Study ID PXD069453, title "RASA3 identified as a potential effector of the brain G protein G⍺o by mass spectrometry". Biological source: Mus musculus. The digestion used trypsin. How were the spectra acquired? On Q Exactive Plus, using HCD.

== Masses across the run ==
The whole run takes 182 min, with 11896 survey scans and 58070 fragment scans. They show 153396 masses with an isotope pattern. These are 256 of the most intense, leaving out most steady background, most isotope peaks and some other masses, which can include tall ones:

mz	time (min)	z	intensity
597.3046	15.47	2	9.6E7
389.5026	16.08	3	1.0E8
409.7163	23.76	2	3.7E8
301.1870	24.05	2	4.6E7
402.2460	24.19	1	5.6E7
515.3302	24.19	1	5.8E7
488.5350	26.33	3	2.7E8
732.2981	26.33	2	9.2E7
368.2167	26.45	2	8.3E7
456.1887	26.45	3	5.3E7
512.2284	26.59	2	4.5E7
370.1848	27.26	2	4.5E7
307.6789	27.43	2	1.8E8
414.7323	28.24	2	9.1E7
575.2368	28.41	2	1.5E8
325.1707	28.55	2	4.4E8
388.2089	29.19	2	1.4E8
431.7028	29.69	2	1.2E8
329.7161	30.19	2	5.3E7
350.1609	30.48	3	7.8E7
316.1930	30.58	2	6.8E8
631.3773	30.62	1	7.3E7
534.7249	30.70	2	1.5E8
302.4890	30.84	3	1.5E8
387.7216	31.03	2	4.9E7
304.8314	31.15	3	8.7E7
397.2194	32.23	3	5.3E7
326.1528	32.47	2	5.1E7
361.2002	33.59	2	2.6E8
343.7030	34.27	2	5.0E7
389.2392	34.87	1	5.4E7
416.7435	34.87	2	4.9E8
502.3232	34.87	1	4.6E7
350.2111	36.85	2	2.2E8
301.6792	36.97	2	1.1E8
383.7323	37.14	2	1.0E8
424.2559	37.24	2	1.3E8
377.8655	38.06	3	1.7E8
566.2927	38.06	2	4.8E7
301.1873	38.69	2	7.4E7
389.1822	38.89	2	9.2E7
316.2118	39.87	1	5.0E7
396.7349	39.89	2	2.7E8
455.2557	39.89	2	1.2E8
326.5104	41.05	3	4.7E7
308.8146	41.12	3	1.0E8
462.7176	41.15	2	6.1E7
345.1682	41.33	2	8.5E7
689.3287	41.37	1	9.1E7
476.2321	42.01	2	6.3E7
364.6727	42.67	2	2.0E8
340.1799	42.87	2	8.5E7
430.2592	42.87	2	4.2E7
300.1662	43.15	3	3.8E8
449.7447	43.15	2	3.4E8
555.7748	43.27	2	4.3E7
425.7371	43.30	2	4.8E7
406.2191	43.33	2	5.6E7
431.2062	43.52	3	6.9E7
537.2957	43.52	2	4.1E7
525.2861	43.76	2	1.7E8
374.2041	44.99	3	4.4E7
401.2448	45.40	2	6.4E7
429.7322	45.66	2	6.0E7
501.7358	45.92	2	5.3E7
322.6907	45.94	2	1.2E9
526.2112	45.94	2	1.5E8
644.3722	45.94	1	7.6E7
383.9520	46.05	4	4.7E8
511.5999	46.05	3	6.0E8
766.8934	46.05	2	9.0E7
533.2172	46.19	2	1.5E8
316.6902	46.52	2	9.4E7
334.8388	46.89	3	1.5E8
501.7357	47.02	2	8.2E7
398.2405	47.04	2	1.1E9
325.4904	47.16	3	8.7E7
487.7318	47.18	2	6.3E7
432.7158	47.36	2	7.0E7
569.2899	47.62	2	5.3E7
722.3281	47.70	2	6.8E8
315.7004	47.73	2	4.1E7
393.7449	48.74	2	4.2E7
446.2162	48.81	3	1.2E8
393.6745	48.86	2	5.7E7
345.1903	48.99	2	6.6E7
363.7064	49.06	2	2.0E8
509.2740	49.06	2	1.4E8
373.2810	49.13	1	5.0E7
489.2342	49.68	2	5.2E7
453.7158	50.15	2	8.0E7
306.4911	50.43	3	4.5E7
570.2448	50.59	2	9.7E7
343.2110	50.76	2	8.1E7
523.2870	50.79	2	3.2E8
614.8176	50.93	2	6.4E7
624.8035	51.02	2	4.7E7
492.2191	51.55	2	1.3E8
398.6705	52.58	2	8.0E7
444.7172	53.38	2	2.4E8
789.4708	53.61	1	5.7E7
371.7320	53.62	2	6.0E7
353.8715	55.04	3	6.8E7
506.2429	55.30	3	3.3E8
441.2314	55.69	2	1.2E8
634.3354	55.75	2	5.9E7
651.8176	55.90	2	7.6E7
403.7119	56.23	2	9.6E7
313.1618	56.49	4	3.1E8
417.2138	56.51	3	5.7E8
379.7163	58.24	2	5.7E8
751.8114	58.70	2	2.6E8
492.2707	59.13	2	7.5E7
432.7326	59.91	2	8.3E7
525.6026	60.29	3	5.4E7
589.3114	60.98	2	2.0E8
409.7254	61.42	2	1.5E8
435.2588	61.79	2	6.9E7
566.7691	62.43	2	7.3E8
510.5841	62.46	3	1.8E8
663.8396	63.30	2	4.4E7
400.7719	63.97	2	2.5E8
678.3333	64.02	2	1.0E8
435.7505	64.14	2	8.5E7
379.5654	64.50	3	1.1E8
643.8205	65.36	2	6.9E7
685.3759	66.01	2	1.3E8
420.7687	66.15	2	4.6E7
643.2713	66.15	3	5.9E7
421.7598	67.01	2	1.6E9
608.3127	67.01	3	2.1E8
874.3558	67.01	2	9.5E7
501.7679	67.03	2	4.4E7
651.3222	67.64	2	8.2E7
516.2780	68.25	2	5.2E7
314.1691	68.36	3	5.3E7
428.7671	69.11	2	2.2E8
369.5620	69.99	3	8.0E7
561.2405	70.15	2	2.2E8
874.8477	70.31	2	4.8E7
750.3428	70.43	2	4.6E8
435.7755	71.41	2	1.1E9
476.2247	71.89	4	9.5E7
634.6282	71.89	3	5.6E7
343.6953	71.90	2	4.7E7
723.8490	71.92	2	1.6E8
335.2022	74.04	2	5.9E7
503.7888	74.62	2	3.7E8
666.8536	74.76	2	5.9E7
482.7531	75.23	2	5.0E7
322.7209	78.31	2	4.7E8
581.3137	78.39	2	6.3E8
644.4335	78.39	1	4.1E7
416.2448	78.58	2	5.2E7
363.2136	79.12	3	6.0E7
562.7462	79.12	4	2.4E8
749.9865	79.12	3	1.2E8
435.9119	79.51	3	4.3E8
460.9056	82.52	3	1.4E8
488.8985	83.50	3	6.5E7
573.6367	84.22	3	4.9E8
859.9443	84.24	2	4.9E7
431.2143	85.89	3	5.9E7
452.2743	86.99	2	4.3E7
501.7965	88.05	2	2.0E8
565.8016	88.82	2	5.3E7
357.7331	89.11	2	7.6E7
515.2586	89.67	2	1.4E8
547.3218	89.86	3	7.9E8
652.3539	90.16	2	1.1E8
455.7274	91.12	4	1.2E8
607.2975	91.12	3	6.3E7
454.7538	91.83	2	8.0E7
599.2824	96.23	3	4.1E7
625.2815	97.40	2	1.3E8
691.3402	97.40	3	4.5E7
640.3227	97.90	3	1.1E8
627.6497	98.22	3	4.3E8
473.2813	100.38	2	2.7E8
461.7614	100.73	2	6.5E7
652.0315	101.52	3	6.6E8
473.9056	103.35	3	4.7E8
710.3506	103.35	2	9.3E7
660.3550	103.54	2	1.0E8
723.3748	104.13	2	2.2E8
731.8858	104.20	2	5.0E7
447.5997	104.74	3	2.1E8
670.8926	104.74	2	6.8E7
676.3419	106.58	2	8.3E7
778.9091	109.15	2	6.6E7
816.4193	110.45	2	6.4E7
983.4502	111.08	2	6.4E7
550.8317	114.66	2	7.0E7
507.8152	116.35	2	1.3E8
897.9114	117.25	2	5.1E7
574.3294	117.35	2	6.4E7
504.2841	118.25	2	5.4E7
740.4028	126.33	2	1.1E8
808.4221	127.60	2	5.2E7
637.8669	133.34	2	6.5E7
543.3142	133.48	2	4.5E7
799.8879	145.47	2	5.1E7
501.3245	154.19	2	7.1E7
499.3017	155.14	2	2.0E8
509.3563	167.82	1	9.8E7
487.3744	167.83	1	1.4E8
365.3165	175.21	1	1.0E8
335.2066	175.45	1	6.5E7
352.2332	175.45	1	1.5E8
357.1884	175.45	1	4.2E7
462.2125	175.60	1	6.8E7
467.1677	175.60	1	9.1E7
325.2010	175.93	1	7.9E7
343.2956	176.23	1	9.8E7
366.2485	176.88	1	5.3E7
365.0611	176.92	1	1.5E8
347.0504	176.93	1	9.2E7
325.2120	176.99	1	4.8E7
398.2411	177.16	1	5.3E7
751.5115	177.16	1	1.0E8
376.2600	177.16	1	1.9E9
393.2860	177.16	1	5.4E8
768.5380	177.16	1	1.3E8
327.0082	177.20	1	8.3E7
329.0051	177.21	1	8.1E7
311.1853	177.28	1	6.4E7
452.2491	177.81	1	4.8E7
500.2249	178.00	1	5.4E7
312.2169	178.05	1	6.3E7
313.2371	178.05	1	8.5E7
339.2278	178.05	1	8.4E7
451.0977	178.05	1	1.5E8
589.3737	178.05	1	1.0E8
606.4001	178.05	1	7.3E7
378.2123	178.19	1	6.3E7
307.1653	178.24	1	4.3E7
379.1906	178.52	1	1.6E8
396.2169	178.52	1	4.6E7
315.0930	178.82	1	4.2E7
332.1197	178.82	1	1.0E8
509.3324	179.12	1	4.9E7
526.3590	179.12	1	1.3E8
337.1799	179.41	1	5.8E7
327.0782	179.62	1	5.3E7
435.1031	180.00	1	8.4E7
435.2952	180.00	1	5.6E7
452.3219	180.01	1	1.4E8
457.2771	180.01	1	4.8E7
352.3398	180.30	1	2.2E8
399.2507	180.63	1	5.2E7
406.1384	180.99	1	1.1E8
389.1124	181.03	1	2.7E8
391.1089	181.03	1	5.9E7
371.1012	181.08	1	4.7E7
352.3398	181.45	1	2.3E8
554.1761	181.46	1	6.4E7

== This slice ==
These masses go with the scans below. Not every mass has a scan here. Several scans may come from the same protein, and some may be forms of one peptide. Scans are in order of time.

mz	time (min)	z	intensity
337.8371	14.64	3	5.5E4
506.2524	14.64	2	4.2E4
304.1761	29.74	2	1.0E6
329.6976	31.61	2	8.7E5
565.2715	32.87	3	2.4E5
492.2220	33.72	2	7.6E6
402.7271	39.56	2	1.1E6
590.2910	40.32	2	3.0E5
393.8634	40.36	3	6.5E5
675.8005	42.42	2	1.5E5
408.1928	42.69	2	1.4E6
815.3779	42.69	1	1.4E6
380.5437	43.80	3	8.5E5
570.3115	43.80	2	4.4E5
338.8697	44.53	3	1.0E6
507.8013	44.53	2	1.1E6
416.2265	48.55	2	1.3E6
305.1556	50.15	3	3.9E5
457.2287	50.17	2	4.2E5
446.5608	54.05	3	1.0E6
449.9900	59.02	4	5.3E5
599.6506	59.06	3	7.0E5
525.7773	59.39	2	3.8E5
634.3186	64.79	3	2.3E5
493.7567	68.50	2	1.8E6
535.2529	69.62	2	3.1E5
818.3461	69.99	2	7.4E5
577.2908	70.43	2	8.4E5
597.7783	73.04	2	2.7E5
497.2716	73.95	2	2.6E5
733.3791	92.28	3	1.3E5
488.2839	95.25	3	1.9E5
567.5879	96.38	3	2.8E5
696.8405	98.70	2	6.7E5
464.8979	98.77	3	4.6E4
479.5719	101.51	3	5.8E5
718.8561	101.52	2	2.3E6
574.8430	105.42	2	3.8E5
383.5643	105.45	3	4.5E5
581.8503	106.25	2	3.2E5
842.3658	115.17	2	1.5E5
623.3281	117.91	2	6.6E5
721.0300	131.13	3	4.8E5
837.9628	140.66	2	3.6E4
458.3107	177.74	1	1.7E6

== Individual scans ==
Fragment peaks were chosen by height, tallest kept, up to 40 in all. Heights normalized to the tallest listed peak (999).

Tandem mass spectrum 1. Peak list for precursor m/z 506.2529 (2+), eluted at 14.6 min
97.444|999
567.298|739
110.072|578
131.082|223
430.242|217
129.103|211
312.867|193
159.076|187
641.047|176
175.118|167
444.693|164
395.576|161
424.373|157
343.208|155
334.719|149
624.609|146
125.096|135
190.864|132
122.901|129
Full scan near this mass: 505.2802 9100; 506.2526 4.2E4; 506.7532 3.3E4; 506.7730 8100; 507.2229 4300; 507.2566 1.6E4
Ranked matches:
  SATGQHSPAR: 99%
From: Coiled-coil domain-containing protein 92 (Ccdc92, Q8VDN4)
Ions assigned: 175.12 (y1) | 343.21 (y3) | 430.24 (y4) | 567.30 (y5) | 159.08 (b2) | 131.08 (a2) | 110.07 (immonium H)

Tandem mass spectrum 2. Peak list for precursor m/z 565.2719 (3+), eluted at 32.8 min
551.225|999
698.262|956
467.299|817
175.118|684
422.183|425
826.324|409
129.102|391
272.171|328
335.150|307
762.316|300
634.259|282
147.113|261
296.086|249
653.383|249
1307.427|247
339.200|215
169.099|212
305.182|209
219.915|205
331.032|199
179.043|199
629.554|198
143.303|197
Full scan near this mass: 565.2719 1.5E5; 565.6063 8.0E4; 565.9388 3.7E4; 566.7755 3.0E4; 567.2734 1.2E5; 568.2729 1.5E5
Ranked matches:
  KPAVAVSSQQM[Oxidation]ESC[Carbamidomethyl]R: 99%
From: Cryptochrome-2 (Cry2, Q9R194)
Ions assigned: 175.12 (y1) | 335.15 (y2) | 422.18 (y3) | 551.23 (y4) | 698.26 (y5) | 826.32 (y6) | 467.30 (b5) | 634.26 (y5-CH4SO) | 169.10 (int PA)

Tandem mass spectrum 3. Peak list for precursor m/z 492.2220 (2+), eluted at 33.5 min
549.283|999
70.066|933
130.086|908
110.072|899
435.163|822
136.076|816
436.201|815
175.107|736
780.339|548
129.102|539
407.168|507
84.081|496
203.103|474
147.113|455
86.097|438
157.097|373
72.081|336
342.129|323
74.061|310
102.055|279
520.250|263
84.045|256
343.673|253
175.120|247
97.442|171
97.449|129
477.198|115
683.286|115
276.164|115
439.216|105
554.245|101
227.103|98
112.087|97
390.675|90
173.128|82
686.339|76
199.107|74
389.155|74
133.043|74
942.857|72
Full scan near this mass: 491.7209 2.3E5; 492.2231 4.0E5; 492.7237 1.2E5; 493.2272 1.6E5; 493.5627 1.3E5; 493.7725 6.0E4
Ranked matches:
  [Gln->pyro-Glu]-QGEHIC[Carbamidomethyl]TR: 99%
From: Actin-binding LIM protein 2 (Ablim2, Q8BL65)
Ions assigned: 175.12 (y1) | 276.16 (y2) | 436.20 (y3) | 549.28 (y4) | 686.34 (y5) | 343.67 (y5++) | 435.16 (b4) | 84.05 (a1) | 407.17 (a4) | 74.06 (immonium T) | 86.10 (immonium L/I) | 102.06 (immonium E) | 110.07 (immonium H) | 112.09 (immonium R-NH3) | 133.04 (immonium C(cam))

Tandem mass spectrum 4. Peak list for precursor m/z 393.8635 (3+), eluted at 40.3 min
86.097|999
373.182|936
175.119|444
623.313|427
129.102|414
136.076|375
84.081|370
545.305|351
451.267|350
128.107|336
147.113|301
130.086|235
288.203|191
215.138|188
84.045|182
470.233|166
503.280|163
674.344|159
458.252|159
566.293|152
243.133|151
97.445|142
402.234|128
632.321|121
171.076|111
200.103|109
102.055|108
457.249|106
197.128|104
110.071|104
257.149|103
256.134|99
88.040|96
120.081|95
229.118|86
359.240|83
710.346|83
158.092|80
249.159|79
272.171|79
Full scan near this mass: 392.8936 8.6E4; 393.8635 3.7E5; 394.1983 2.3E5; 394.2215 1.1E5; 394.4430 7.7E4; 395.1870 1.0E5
Ranked matches:
  RTDPSGDYIR: 99%
From: Cryptochrome-2 (Cry2, Q9R194)
Ions assigned: 175.12 (y1) | 288.20 (y2) | 451.27 (y3) | 566.29 (y4) | 623.31 (y5) | 710.35 (y6) | 373.18 (b3) | 470.23 (b4) | 158.09 (y1-NH3) | 86.10 (immonium L/I) | 88.04 (immonium D) | 136.08 (immonium Y)

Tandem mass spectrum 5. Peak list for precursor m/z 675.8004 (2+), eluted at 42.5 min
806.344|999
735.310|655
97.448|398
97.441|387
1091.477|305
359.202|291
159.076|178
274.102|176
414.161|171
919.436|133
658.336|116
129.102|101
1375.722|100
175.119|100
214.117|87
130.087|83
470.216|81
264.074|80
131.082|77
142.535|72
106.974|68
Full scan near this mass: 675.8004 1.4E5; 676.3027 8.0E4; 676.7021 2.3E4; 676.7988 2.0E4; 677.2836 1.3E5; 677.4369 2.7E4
Ranked matches:
  TGTGDIATC[Carbamidomethyl]DSPR: 99%
From: Rho guanine nucleotide exchange factor 12 (Arhgef12, Q8R4H2)
Ions assigned: 175.12 (y1) | 359.20 (y3) | 735.31 (y6) | 806.34 (y7) | 919.44 (y8) | 1091.48 (y10) | 159.08 (b2) | 414.16 (b5-H2O) | 131.08 (a2) | 274.10 (int TGD)

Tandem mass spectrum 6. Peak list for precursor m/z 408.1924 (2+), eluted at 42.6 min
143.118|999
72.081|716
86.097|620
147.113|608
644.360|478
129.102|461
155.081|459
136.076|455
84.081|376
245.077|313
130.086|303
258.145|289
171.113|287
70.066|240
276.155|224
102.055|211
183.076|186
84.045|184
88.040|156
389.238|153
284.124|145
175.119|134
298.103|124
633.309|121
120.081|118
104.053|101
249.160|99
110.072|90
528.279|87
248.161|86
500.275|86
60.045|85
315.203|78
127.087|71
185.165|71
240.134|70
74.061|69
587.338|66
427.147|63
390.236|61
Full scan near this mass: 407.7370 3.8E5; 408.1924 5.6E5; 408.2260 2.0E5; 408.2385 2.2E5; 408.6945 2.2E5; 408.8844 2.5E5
Ranked matches:
  [Gln->pyro-Glu]-QADEIEK: 99%
From: Actin-related protein 2/3 complex subunit 4 (Arpc4, P59999)
Ions assigned: 147.11 (y1) | 276.16 (y2) | 389.24 (y3) | 633.31 (y5) | 183.08 (b2) | 298.10 (b3) | 427.15 (b4) | 129.10 (y1-H2O) | 130.09 (y1-NH3) | 258.15 (y2-H2O) | 500.28 (y4-H2O) | 84.05 (a1) | 155.08 (a2) | 84.08 (immonium K-NH3) | 86.10 (immonium L/I) | 88.04 (immonium D) | 102.06 (immonium E)

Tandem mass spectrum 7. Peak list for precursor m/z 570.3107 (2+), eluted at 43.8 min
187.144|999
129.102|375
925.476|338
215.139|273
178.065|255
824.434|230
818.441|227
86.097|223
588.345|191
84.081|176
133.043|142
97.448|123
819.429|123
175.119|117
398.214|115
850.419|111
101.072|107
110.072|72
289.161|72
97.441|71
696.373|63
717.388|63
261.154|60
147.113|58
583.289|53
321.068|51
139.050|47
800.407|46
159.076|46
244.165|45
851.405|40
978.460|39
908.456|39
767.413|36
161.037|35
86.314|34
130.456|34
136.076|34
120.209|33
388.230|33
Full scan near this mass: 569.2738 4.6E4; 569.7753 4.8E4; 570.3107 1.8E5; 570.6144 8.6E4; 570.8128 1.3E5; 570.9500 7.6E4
Ranked matches:
  TLTGALNAHNK: 99%
From: WD repeat-containing protein 11 (Wdr11, Q8K1X1)
Ions assigned: 147.11 (y1) | 261.15 (y2) | 398.21 (y3) | 583.29 (y5) | 696.37 (y6) | 767.41 (y7) | 824.43 (y8) | 925.48 (y9) | 215.14 (b2) | 129.10 (y1-H2O) | 908.46 (y9-NH3) | 187.14 (a2) | 159.08 (int TG) | 84.08 (immonium K-NH3) | 86.10 (immonium L/I) | 110.07 (immonium H)

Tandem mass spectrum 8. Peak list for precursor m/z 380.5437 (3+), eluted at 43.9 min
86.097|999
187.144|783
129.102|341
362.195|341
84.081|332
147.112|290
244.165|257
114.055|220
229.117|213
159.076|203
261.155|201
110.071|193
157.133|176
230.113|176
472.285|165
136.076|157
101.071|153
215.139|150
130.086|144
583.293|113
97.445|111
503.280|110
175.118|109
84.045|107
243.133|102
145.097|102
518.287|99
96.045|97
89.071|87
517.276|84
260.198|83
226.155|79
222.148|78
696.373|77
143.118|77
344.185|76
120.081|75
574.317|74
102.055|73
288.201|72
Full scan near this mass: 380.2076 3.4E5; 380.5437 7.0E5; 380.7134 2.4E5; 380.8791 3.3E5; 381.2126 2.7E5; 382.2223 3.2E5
The same neutral mass as scan 7, in a different charge state and at about the same time. The peaks in common include scan 7's b2, y1, y2, y5 and y6.
Ranked matches:
  TLTGALNAHNK: 99%
From: WD repeat-containing protein 11 (Wdr11, Q8K1X1)
Ions assigned: 147.11 (y1) | 261.16 (y2) | 583.29 (y5) | 696.37 (y6) | 215.14 (b2) | 129.10 (y1-H2O) | 130.09 (y1-NH3) | 187.14 (a2) | 230.11 (int TGA) | 84.08 (immonium K-NH3) | 86.10 (immonium L/I) | 110.07 (immonium H)

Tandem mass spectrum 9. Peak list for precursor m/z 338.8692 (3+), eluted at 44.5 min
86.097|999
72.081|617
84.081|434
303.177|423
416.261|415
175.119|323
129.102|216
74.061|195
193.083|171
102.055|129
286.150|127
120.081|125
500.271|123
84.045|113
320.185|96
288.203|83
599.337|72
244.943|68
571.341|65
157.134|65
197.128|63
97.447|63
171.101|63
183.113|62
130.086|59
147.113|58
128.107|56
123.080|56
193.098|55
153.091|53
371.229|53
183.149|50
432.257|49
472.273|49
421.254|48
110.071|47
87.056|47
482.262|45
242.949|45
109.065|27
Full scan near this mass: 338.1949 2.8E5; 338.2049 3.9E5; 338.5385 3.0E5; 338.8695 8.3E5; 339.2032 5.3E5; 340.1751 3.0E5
Ranked matches:
  KIEEVIQR: 99%
From: Aldehyde dehydrogenase X, mitochondrial (Aldh1b1, Q9CZS1)
Ions assigned: 175.12 (y1) | 303.18 (y2) | 416.26 (y3) | 371.23 (b3) | 500.27 (b4) | 599.34 (b5) | 286.15 (y2-NH3) | 482.26 (b4-H2O) | 472.27 (a4) | 571.34 (a5) | 72.08 (immonium V) | 84.05 (immonium E-H2O) | 84.08 (immonium K-NH3) | 86.10 (immonium L/I) | 102.06 (immonium E)

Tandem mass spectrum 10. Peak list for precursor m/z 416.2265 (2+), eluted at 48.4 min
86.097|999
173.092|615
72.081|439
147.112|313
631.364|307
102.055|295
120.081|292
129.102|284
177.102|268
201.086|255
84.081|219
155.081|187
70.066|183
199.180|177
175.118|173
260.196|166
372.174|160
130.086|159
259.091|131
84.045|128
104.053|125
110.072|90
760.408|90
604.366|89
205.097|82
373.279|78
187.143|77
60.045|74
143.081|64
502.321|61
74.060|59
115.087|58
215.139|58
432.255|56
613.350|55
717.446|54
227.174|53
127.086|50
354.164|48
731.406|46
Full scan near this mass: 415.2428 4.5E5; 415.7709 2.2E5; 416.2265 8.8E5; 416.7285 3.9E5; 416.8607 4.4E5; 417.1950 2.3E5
Ranked matches:
  AEEELIK: 99%
From: Myc box-dependent-interacting protein 1 (Bin1, O08539) (or a close relative)
Ions assigned: 147.11 (y1) | 260.20 (y2) | 373.28 (y3) | 502.32 (y4) | 631.36 (y5) | 760.41 (y6) | 201.09 (b2) | 129.10 (y1-H2O) | 130.09 (y1-NH3) | 613.35 (y5-H2O) | 173.09 (a2) | 199.18 (int LI-CO) | 227.17 (int LI) | 259.09 (int EE) | 354.16 (int EEL-H2O) | 372.17 (int EEL) | 84.05 (immonium E-H2O) | 84.08 (immonium K-NH3) | 86.10 (immonium L/I) | 102.06 (immonium E)

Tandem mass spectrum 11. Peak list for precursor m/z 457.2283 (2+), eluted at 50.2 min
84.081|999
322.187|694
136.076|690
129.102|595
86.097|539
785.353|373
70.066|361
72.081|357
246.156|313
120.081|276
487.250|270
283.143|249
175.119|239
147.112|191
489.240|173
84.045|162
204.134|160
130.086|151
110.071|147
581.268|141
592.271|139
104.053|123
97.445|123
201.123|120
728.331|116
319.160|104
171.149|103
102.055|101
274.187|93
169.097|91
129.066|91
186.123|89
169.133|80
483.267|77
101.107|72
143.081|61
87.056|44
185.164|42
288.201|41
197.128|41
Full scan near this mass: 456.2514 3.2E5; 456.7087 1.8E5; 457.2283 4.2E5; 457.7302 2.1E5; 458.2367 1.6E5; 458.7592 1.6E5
Ranked matches:
  KGFGSDFR: 99%
From: Beta-hexosaminidase subunit beta (Hexb, P20060)
Ions assigned: 175.12 (y1) | 322.19 (y2) | 581.27 (y5) | 728.33 (y6) | 785.35 (y7) | 186.12 (b2) | 592.27 (b6) | 169.10 (b2-NH3) | 101.11 (a1) | 84.08 (immonium K-NH3) | 120.08 (immonium F)

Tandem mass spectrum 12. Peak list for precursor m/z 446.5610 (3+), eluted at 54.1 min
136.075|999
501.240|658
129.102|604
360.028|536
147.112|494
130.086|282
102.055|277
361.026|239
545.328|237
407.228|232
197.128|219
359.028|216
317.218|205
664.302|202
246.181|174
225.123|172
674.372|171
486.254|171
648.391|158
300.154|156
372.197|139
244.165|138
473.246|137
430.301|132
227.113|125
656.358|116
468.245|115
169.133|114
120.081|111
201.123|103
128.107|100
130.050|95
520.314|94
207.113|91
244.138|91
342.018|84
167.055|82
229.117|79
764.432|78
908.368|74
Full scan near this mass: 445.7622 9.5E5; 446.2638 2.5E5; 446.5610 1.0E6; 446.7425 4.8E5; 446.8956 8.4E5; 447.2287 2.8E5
Ranked matches:
  SRQEYEDIAVK: 99%
From: UDP-N-acetylglucosamine--peptide N-acetylglucosaminyltransferase 110 kDa subunit (Ogt, Q8CGY8)
Ions assigned: 147.11 (y1) | 246.18 (y2) | 317.22 (y3) | 430.30 (y4) | 545.33 (y5) | 674.37 (y6) | 244.14 (b2) | 372.20 (b3) | 501.24 (b4) | 664.30 (b5) | 908.37 (b7) | 129.10 (y1-H2O) | 130.09 (y1-NH3) | 656.36 (y6-H2O) | 227.11 (b2-NH3) | 473.25 (a4) | 201.12 (int DI-CO) | 229.12 (int DI) | 300.15 (int DIA) | 102.06 (immonium E) | 136.08 (immonium Y)

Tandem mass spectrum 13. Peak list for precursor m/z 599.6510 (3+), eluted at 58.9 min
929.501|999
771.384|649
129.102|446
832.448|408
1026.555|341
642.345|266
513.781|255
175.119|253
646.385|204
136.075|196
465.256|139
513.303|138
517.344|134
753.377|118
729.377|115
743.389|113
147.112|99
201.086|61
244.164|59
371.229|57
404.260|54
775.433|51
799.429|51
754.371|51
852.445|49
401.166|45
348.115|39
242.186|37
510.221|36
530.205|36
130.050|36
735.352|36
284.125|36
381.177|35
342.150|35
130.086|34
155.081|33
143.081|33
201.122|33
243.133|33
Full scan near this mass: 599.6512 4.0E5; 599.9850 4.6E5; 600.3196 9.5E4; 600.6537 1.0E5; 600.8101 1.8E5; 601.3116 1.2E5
Ranked matches:
  KLEAAEEPPGEELTKR: 99%
From: Cryptochrome-2 (Cry2, Q9R194)
Ions assigned: 175.12 (y1) | 404.26 (y3) | 517.34 (y4) | 646.39 (y5) | 775.43 (y6) | 832.45 (y7) | 929.50 (y8) | 465.26 (y8++) | 1026.56 (y9) | 513.78 (y9++) | 242.19 (b2) | 371.23 (b3) | 513.30 (b5) | 642.35 (b6) | 771.38 (b7) | 753.38 (b7-H2O) | 743.39 (a7) | 143.08 (int AA) | 155.08 (int PG) | 201.09 (int EA) | 243.13 (int LE) | 284.13 (int PGE) | 381.18 (int EPPG) | 401.17 (int EAAE) | 510.22 (int PPGEE)

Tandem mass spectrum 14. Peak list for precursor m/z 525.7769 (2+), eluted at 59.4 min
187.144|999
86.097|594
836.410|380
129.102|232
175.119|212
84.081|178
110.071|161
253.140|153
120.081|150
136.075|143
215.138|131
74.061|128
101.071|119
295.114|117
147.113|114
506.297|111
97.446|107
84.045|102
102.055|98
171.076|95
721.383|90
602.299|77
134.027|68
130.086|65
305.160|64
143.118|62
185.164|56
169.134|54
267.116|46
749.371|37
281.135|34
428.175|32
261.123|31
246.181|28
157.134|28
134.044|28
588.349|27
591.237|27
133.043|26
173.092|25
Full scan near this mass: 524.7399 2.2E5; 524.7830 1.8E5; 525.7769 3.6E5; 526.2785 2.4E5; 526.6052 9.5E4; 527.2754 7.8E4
Ranked matches:
  TLDTNPYVK: 99%
From: Mitochondrial inner membrane protease ATP23 homolog (Atp23, Q9CWQ3)
Ions assigned: 147.11 (y1) | 246.18 (y2) | 506.30 (y4) | 721.38 (y6) | 836.41 (y7) | 215.14 (b2) | 129.10 (y1-H2O) | 130.09 (y1-NH3) | 74.06 (a1) | 187.14 (a2) | 261.12 (int PY) | 428.18 (int DTNP) | 84.08 (immonium K-NH3) | 86.10 (immonium L/I) | 136.08 (immonium Y)

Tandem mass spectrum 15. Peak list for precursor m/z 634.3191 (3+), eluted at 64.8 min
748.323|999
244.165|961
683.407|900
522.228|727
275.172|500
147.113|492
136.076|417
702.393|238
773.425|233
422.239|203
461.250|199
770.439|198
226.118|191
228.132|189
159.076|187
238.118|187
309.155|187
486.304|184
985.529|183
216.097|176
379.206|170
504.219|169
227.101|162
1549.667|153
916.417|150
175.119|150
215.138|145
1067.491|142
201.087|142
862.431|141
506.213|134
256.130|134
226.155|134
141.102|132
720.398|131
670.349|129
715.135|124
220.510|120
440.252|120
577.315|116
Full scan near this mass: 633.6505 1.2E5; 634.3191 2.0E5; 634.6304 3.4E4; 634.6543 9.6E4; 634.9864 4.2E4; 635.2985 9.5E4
Ranked matches:
  [Acetyl]-VNHEPEPASGASPGATIPK: 40%
From: Myc box-dependent-interacting protein 1 (Bin1, O08539), if the peptide is right
Ions assigned: 147.11 (y1) | 244.17 (y2) | 683.41 (y7) | 770.44 (y8) | 985.53 (y11) | 577.32 (y13++) | 256.13 (b2) | 522.23 (b4) | 748.32 (b6) | 916.42 (b8) | 226.16 (y2-H2O) | 238.12 (b2-H2O) | 504.22 (b4-H2O) | 228.13 (a2) | 159.08 (int AS) | 215.14 (int TI) | 216.10 (int ASG) | 226.12 (int PGA) | 227.10 (int EP) | 440.25 (int PGATI)

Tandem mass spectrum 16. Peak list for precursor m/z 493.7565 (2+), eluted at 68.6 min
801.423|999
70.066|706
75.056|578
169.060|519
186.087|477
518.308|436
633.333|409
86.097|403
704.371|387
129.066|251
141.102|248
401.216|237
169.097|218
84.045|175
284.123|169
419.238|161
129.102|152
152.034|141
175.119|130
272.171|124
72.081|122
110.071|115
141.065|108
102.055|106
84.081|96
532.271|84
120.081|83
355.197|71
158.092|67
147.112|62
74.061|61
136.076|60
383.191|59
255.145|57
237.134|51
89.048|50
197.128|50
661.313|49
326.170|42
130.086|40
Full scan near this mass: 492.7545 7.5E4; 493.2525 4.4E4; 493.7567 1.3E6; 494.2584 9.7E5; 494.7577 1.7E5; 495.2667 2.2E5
Ranked matches:
  GQPADVFPR: 99%
From: Cryptochrome-2 (Cry2, Q9R194) (or a close relative)
Ions assigned: 175.12 (y1) | 272.17 (y2) | 419.24 (y3) | 518.31 (y4) | 633.33 (y5) | 704.37 (y6) | 801.42 (y7) | 401.22 (y7++) | 186.09 (b2) | 169.06 (b2-NH3) | 158.09 (a2) | 255.15 (a3) | 141.10 (int PA-CO) | 169.10 (int PA) | 284.12 (int PAD) | 383.19 (int PADV) | 70.07 (immonium P) | 72.08 (immonium V) | 84.05 (immonium Q-NH3) | 120.08 (immonium F)

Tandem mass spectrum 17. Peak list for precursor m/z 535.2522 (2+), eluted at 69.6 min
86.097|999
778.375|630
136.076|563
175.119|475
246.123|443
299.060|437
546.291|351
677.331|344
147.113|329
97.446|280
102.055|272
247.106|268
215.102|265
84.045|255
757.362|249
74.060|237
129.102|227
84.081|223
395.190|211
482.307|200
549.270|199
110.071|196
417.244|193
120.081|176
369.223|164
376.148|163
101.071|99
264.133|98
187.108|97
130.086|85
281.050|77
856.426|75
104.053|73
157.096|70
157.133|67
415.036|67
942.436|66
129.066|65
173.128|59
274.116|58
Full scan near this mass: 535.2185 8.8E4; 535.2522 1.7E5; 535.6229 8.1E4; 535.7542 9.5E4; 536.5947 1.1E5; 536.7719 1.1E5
Ranked matches:
  QYTMELER: 99%
From: UDP-N-acetylglucosamine--peptide N-acetylglucosaminyltransferase 110 kDa subunit (Ogt, Q8CGY8)
Ions assigned: 175.12 (y1) | 417.24 (y3) | 546.29 (y4) | 677.33 (y5) | 778.38 (y6) | 274.12 (b2-H2O) | 376.15 (b3-NH3) | 101.07 (a1) | 264.13 (a2) | 74.06 (immonium T) | 84.05 (immonium E-H2O) | 86.10 (immonium L/I) | 102.06 (immonium E) | 104.05 (immonium M) | 136.08 (immonium Y)

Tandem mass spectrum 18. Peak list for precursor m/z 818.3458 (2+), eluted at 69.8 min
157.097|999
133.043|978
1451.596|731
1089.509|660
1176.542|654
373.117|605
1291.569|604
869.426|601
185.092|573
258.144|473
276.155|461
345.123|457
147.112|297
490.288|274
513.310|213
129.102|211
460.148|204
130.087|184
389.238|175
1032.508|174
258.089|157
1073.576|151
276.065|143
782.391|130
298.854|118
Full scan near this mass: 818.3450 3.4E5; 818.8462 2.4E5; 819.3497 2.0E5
Ranked matches:
  SPC[Carbamidomethyl]DSGYSYETIEK: 99%
From: Microtubule-associated protein 1B (Map1b, P14873)
Ions assigned: 147.11 (y1) | 276.16 (y2) | 389.24 (y3) | 490.29 (y4) | 782.39 (y6) | 869.43 (y7) | 1089.51 (y9) | 1176.54 (y10) | 1291.57 (y11) | 1451.60 (y12) | 185.09 (b2) | 345.12 (b3) | 460.15 (b4) | 129.10 (y1-H2O) | 130.09 (y1-NH3) | 258.14 (y2-H2O) | 157.10 (a2) | 258.09 (int PC[Carbamidomethyl]) | 276.07 (int C[Carbamidomethyl]D) | 373.12 (int PC[Carbamidomethyl]D) | 133.04 (immonium C(cam))

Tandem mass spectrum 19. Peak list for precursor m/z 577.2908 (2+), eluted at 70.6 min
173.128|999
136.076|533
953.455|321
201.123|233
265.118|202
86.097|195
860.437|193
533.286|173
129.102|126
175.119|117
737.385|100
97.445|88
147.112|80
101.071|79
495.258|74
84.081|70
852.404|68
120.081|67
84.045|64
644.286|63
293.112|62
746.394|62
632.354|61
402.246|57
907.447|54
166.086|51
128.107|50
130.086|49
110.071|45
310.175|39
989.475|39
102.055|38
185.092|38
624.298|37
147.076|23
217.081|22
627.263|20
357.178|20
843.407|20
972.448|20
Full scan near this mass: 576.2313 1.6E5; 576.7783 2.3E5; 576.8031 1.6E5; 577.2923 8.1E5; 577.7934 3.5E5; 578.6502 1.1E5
Ranked matches:
  TVTDLENAYK: 99%
From: Beta-hexosaminidase subunit beta (Hexb, P20060)
Ions assigned: 147.11 (y1) | 310.18 (y2) | 495.26 (y4) | 624.30 (y5) | 737.39 (y6) | 852.40 (y7) | 953.46 (y8) | 201.12 (b2) | 129.10 (y1-H2O) | 130.09 (y1-NH3) | 173.13 (a2) | 217.08 (int TD) | 357.18 (int LEN) | 84.05 (immonium E-H2O) | 84.08 (immonium K-NH3) | 86.10 (immonium L/I) | 102.06 (immonium E) | 136.08 (immonium Y)

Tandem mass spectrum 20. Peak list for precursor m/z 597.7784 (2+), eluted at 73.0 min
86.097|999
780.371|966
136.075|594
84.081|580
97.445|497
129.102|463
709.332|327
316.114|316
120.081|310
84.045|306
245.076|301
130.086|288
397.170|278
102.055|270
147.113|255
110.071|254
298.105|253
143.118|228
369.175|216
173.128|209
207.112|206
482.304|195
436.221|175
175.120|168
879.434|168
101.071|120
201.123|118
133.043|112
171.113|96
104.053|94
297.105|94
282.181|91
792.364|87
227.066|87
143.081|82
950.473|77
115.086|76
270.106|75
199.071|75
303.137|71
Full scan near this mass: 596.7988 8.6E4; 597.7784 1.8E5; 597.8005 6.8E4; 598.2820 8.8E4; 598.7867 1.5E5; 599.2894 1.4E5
Ranked matches:
  EDAVALC[Carbamidomethyl]SMAK: 99%
From: Isobutyryl-CoA dehydrogenase, mitochondrial (Acad8, Q9D7B6)
Ions assigned: 147.11 (y1) | 436.22 (y4) | 709.33 (y6) | 780.37 (y7) | 879.43 (y8) | 950.47 (y9) | 245.08 (b2) | 316.11 (b3) | 129.10 (y1-H2O) | 130.09 (y1-NH3) | 201.12 (y2-NH3) | 227.07 (b2-H2O) | 298.11 (b3-H2O) | 397.17 (b4-H2O) | 102.06 (a1) | 143.12 (int AV-CO) | 171.11 (int AV) | 84.05 (immonium E-H2O) | 84.08 (immonium K-NH3) | 86.10 (immonium L/I) | 104.05 (immonium M) | 133.04 (immonium C(cam))

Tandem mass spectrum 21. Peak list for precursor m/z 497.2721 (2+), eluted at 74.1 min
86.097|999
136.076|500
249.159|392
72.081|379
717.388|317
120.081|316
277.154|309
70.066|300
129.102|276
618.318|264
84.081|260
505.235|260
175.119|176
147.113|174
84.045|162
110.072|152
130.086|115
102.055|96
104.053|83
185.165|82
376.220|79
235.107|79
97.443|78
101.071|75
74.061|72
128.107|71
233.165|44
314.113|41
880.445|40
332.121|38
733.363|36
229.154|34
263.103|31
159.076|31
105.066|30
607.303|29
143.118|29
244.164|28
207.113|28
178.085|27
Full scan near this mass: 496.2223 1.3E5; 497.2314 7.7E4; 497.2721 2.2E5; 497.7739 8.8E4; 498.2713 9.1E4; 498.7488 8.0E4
Ranked matches:
  LYVIGTGDR: 99%
From: NudC domain-containing protein 1 (Nudcd1, Q6PIP5)
Ions assigned: 175.12 (y1) | 505.24 (y5) | 618.32 (y6) | 717.39 (y7) | 880.45 (y8) | 277.15 (b2) | 376.22 (b3) | 249.16 (a2) | 159.08 (int GT) | 72.08 (immonium V) | 74.06 (immonium T) | 86.10 (immonium L/I) | 136.08 (immonium Y)

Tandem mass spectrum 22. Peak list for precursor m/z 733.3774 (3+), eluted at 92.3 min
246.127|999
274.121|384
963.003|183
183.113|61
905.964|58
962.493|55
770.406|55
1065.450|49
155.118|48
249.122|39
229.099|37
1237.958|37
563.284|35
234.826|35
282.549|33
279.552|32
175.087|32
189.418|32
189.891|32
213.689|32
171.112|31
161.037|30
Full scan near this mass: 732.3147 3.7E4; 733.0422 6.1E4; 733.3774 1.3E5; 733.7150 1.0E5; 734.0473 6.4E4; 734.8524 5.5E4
Ranked matches:
  C[Carbamidomethyl]IIGVDYPRPIVNHAETSR picked at isotope +1: 60%
From: Cryptochrome-2 (Cry2, Q9R194), if the peptide is right
Ions assigned: 563.28 (y5) | 770.41 (y13++) | 905.96 (y16++) | 962.49 (y17++) | 274.12 (b2) | 246.13 (a2) | 171.11 (int IG) | 963.00 (y17++ iso1)

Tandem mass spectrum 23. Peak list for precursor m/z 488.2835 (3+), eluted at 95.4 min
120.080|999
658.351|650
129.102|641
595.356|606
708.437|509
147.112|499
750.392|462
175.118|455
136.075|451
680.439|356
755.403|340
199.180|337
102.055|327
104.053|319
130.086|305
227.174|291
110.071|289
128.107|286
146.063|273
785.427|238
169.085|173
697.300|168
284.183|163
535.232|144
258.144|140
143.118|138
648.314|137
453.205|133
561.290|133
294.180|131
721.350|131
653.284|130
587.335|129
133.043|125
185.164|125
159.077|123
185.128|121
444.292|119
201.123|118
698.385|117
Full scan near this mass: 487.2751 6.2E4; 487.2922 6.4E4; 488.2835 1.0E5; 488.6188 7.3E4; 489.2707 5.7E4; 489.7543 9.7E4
Ranked matches:
  ERPLVIPPIASDR: 90%
From: Coiled-coil domain-containing protein 92 (Ccdc92, Q8VDN4)
Ions assigned: 175.12 (y1) | 658.35 (y6) | 755.40 (y7) | 595.36 (b5) | 708.44 (b6) | 102.06 (a1) | 680.44 (a6)

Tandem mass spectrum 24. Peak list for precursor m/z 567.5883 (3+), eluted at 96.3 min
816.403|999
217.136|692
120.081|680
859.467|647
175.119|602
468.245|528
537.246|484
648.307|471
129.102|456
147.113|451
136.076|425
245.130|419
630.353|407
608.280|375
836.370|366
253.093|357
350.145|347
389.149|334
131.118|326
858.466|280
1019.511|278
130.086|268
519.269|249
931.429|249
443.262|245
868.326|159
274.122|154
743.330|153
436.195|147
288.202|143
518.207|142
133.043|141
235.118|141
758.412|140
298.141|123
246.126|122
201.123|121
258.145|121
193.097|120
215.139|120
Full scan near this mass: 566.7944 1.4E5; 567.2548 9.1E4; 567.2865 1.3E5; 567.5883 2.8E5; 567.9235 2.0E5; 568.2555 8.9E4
Ranked matches:
  QEMFPHDPAEALC[Carbamidomethyl]R: 90%
From: Protein phosphatase 1E (Ppm1e, Q80TL0)
Ions assigned: 175.12 (y1) | 519.27 (y4) | 648.31 (y5) | 816.40 (y7) | 931.43 (y8) | 389.15 (b3) | 518.21 (b4-H2O) | 868.33 (b7-NH3) | 298.14 (int PAE) | 350.15 (int PHD) | 120.08 (immonium F) | 133.04 (immonium C(cam))

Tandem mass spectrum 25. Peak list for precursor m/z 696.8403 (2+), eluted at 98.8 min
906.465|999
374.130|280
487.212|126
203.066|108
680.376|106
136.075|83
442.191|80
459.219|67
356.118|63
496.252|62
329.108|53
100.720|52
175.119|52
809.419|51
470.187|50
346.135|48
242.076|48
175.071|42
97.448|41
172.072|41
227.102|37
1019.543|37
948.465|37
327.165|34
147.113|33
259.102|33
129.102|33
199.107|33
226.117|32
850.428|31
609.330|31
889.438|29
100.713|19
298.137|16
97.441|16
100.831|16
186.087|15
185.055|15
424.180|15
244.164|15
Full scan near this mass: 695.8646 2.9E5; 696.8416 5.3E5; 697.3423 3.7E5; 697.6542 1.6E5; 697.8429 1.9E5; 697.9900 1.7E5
Ranked matches:
  DSGNIPEAIASYR: 99%
From: UDP-N-acetylglucosamine--peptide N-acetylglucosaminyltransferase 110 kDa subunit (Ogt, Q8CGY8)
Ions assigned: 175.12 (y1) | 496.25 (y4) | 609.33 (y5) | 680.38 (y6) | 809.42 (y7) | 906.47 (y8) | 1019.54 (y9) | 203.07 (b2) | 374.13 (b4) | 487.21 (b5) | 889.44 (y8-NH3) | 185.06 (b2-H2O) | 242.08 (b3-H2O) | 356.12 (b4-H2O) | 470.19 (b5-NH3) | 175.07 (a2) | 346.14 (a4) | 459.22 (a5) | 172.07 (int GN) | 199.11 (int PE-CO) | 227.10 (int PE) | 259.10 (int SGN) | 298.14 (int PEA) | 136.08 (immonium Y)

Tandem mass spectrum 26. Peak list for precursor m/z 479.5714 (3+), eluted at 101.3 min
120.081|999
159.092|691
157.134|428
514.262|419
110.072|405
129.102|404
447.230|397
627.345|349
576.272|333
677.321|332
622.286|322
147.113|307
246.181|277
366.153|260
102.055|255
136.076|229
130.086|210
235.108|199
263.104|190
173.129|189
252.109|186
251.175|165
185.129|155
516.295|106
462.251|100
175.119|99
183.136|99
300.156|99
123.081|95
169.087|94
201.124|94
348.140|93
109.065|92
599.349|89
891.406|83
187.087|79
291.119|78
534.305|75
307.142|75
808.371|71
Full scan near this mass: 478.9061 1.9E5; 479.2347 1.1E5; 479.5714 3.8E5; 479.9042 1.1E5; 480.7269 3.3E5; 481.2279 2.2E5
Ranked matches:
  AIDFVDVTESNAR: 99%
From: Glutamine amidotransferase-like class 1 domain-containing protein 1 (Gatd1, Q8BFQ8)
Ions assigned: 175.12 (y1) | 576.27 (y5) | 677.32 (y6) | 185.13 (b2) | 300.16 (b3) | 157.13 (a2) | 102.06 (immonium E) | 120.08 (immonium F)

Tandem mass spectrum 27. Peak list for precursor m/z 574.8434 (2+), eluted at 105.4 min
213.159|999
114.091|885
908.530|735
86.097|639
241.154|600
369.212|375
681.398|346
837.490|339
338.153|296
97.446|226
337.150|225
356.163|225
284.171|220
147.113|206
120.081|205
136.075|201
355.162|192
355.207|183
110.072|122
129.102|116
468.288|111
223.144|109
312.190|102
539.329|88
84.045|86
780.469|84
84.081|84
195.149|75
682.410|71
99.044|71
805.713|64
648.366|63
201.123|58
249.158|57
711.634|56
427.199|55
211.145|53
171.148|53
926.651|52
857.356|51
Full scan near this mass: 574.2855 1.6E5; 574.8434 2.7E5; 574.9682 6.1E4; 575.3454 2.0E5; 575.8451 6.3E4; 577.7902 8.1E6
Ranked matches:
  [Acetyl]-VVAGVAAALAHK: 85%
From: a variant or close relative of Hemoglobin subunit beta-1 (Hbb-b1, P02088)
Ions assigned: 147.11 (y1) | 284.17 (y2) | 355.21 (y3) | 780.47 (y8) | 837.49 (y9) | 908.53 (y10) | 241.15 (b2) | 312.19 (b3) | 369.21 (b4) | 681.40 (b8) | 129.10 (y1-H2O) | 223.14 (b2-H2O) | 114.09 (a1) | 213.16 (a2) | 84.08 (immonium K-NH3) | 86.10 (immonium L/I) | 110.07 (immonium H)

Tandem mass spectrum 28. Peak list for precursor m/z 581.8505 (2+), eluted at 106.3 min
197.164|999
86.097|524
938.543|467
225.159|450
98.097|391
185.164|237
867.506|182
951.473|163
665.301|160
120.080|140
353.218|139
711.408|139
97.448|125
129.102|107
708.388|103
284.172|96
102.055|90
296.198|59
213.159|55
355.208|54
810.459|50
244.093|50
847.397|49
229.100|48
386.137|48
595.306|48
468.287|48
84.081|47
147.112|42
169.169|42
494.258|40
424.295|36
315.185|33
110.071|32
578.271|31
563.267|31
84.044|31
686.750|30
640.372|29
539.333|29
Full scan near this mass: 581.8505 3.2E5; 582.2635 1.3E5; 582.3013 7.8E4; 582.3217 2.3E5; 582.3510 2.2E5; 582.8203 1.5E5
Ranked matches:
  [Delta:H(2)C(2)]-VVAGVATALAHK: 80%
From: Hemoglobin subunit beta-1 (Hbb-b1, P02088) (or a close relative), if the peptide is right
Ions assigned: 147.11 (y1) | 284.17 (y2) | 355.21 (y3) | 468.29 (y4) | 539.33 (y5) | 640.37 (y6) | 711.41 (y7) | 867.51 (y9) | 938.54 (y10) | 225.16 (b2) | 296.20 (b3) | 353.22 (b4) | 129.10 (y1-H2O) | 98.10 (a1) | 197.16 (a2) | 84.08 (immonium K-NH3) | 86.10 (immonium L/I) | 110.07 (immonium H)

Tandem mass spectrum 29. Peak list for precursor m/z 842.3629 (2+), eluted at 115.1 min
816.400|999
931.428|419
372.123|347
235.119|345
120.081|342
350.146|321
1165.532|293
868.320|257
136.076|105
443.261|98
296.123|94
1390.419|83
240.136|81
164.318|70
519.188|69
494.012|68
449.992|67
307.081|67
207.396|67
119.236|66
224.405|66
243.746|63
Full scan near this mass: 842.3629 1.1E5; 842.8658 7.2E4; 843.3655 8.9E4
Against scan 24, the neutral mass is about 17.03 Da lighter. The peaks in common include scan 24's y7 and y8. Moved by the same mass: that scan's b3 to 372.12.
Ranked matches:
  [Gln->pyro-Glu]-QEMFPHDPAEALC[Carbamidomethyl]R: 90%
From: Protein phosphatase 1E (Ppm1e, Q80TL0)
Ions assigned: 816.40 (y7) | 931.43 (y8) | 1165.53 (y10) | 372.12 (b3) | 519.19 (b4) | 868.32 (b7) | 235.12 (int PH) | 350.15 (int PHD) | 120.08 (immonium F)

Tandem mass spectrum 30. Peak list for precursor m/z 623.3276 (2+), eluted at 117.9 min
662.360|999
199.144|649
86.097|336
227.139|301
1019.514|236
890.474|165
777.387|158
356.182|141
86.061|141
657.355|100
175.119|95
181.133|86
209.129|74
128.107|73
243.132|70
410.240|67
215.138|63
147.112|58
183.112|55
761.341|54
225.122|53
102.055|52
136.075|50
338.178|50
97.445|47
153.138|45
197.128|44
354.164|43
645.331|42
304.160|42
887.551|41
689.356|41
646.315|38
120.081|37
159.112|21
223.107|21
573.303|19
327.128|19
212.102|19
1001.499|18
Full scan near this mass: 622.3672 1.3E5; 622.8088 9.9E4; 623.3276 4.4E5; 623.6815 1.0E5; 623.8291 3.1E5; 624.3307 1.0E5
Ranked matches: no reliable match

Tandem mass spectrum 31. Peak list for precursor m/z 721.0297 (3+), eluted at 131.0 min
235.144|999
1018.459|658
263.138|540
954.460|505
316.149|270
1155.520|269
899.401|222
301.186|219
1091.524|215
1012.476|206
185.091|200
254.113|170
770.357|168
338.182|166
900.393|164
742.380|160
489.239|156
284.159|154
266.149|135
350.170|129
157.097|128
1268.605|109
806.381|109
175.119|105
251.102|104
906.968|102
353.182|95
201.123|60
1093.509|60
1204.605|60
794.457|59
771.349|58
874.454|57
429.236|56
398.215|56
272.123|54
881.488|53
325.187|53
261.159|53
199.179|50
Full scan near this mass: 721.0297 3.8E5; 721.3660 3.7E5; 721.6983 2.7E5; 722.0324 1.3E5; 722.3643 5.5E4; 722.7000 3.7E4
Ranked matches:
  VYSPSVLFLHPDM[Oxidation]GIGGAER: 90%
From: Alpha-1,3/1,6-mannosyltransferase ALG2 (Alg2, Q9DBE8)
Ions assigned: 175.12 (y1) | 489.24 (y5) | 806.38 (y8) | 1018.46 (y10) | 1155.52 (y11) | 1268.61 (y12) | 263.14 (b2) | 350.17 (b3) | 742.38 (y8-CH4SO) | 954.46 (y10-CH4SO) | 1091.52 (y11-CH4SO) | 1204.61 (y12-CH4SO) | 235.14 (a2) | 157.10 (int SP-CO) | 185.09 (int SP) | 251.10 (int YS) | 254.11 (int SPS-H2O) | 261.16 (int LF) | 266.15 (int PSV-H2O) | 272.12 (int SPS) | 284.16 (int PSV) | 398.22 (int FLH)

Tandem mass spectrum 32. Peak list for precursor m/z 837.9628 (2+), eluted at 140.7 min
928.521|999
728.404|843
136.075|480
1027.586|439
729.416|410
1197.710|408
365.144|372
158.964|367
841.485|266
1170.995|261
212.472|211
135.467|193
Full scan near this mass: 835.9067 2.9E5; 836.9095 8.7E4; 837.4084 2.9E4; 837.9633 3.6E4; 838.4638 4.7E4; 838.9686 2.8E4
Ranked matches:
  NSYLGLVSLPAASVAGR: 90%
From: Disabled homolog 2-interacting protein (Dab2ip, Q3UHC7)
Ions assigned: 728.40 (y8) | 841.49 (y9) | 928.52 (y10) | 1027.59 (y11) | 365.14 (b3) | 136.08 (immonium Y)

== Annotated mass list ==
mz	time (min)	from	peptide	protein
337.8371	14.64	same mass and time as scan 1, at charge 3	SATGQHSPAR	Ccdc92
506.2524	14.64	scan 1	SATGQHSPAR	Ccdc92
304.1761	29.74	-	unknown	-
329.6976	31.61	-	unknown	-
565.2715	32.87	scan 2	KPAVAVSSQQM[Oxidation]ESC[Carbamidomethyl]R	Cry2
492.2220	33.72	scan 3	[Gln->pyro-Glu]-QGEHIC[Carbamidomethyl]TR	Ablim2
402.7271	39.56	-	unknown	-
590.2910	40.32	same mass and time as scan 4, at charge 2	RTDPSGDYIR	Cry2
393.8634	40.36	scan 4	RTDPSGDYIR	Cry2
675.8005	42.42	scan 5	TGTGDIATC[Carbamidomethyl]DSPR	Arhgef12
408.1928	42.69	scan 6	[Gln->pyro-Glu]-QADEIEK	Arpc4
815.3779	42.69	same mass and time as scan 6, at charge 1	[Gln->pyro-Glu]-QADEIEK	Arpc4
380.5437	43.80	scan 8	TLTGALNAHNK	Wdr11
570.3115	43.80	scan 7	TLTGALNAHNK	Wdr11
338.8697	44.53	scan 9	KIEEVIQR	Aldh1b1
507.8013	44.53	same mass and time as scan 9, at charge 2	KIEEVIQR	Aldh1b1
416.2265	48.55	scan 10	AEEELIK	Bin1 (or a close relative)
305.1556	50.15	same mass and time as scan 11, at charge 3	KGFGSDFR	Hexb
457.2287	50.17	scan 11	KGFGSDFR	Hexb
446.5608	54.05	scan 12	SRQEYEDIAVK	Ogt
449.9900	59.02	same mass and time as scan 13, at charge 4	KLEAAEEPPGEELTKR	Cry2
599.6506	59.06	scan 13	KLEAAEEPPGEELTKR	Cry2
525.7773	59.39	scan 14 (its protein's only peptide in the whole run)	TLDTNPYVK	Atp23 (rests on one peptide)
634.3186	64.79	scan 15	[Acetyl]-VNHEPEPASGASPGATIPK (only a guess)	Bin1, if the peptide is right
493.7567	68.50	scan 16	GQPADVFPR	Cry2 (or a close relative)
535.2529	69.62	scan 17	QYTMELER	Ogt
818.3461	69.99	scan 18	SPC[Carbamidomethyl]DSGYSYETIEK	Map1b
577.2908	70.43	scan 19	TVTDLENAYK	Hexb
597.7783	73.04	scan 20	EDAVALC[Carbamidomethyl]SMAK	Acad8
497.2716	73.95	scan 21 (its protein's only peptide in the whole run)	LYVIGTGDR	Nudcd1 (rests on one peptide)
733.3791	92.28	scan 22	C[Carbamidomethyl]IIGVDYPRPIVNHAETSR picked at isotope +1 (uncertain)	Cry2, if the peptide is right
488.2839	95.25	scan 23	ERPLVIPPIASDR	Ccdc92
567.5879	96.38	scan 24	QEMFPHDPAEALC[Carbamidomethyl]R	Ppm1e
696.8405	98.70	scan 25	DSGNIPEAIASYR	Ogt
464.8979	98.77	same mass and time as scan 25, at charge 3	DSGNIPEAIASYR	Ogt
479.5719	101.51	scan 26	AIDFVDVTESNAR	Gatd1
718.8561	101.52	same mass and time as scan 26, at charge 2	AIDFVDVTESNAR	Gatd1
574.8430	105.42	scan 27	[Acetyl]-VVAGVAAALAHK	a variant or close relative of Hbb-b1
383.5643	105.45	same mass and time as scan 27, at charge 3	[Acetyl]-VVAGVAAALAHK	a variant or close relative of Hbb-b1
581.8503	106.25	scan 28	[Delta:H(2)C(2)]-VVAGVATALAHK (uncertain)	Hbb-b1 (or a close relative), if the peptide is right
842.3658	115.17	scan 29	[Gln->pyro-Glu]-QEMFPHDPAEALC[Carbamidomethyl]R	Ppm1e
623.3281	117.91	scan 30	unknown	-
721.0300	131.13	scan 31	VYSPSVLFLHPDM[Oxidation]GIGGAER	Alg2
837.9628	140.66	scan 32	NSYLGLVSLPAASVAGR	Dab2ip
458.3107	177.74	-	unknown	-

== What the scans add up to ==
- Scans 1 and 23: 2 peptides of Coiled-coil domain-containing protein 92 (Ccdc92, Q8VDN4). These scans cover residues 242-264 of its 314 residues.
- Scans 2, 4, 13 and 16: 4 peptides of Cryptochrome-2 (Cry2, Q9R194). These scans cover residues 96-104, 183-197, 439-448 and 561-576 of its 592 residues. 1 of the peptides could also come from a close relative. Scan 22 may belong here too.
- Scans 11 and 19: 2 peptides of Beta-hexosaminidase subunit beta (Hexb, P20060). These scans cover residues 353-360 and 497-506 of its 536 residues.
- Scans 12, 17 and 25: 3 peptides of UDP-N-acetylglucosamine--peptide N-acetylglucosaminyltransferase 110 kDa subunit (Ogt, Q8CGY8). These scans cover residues 441-453, 972-982 and 1011-1018 of its 1046 residues.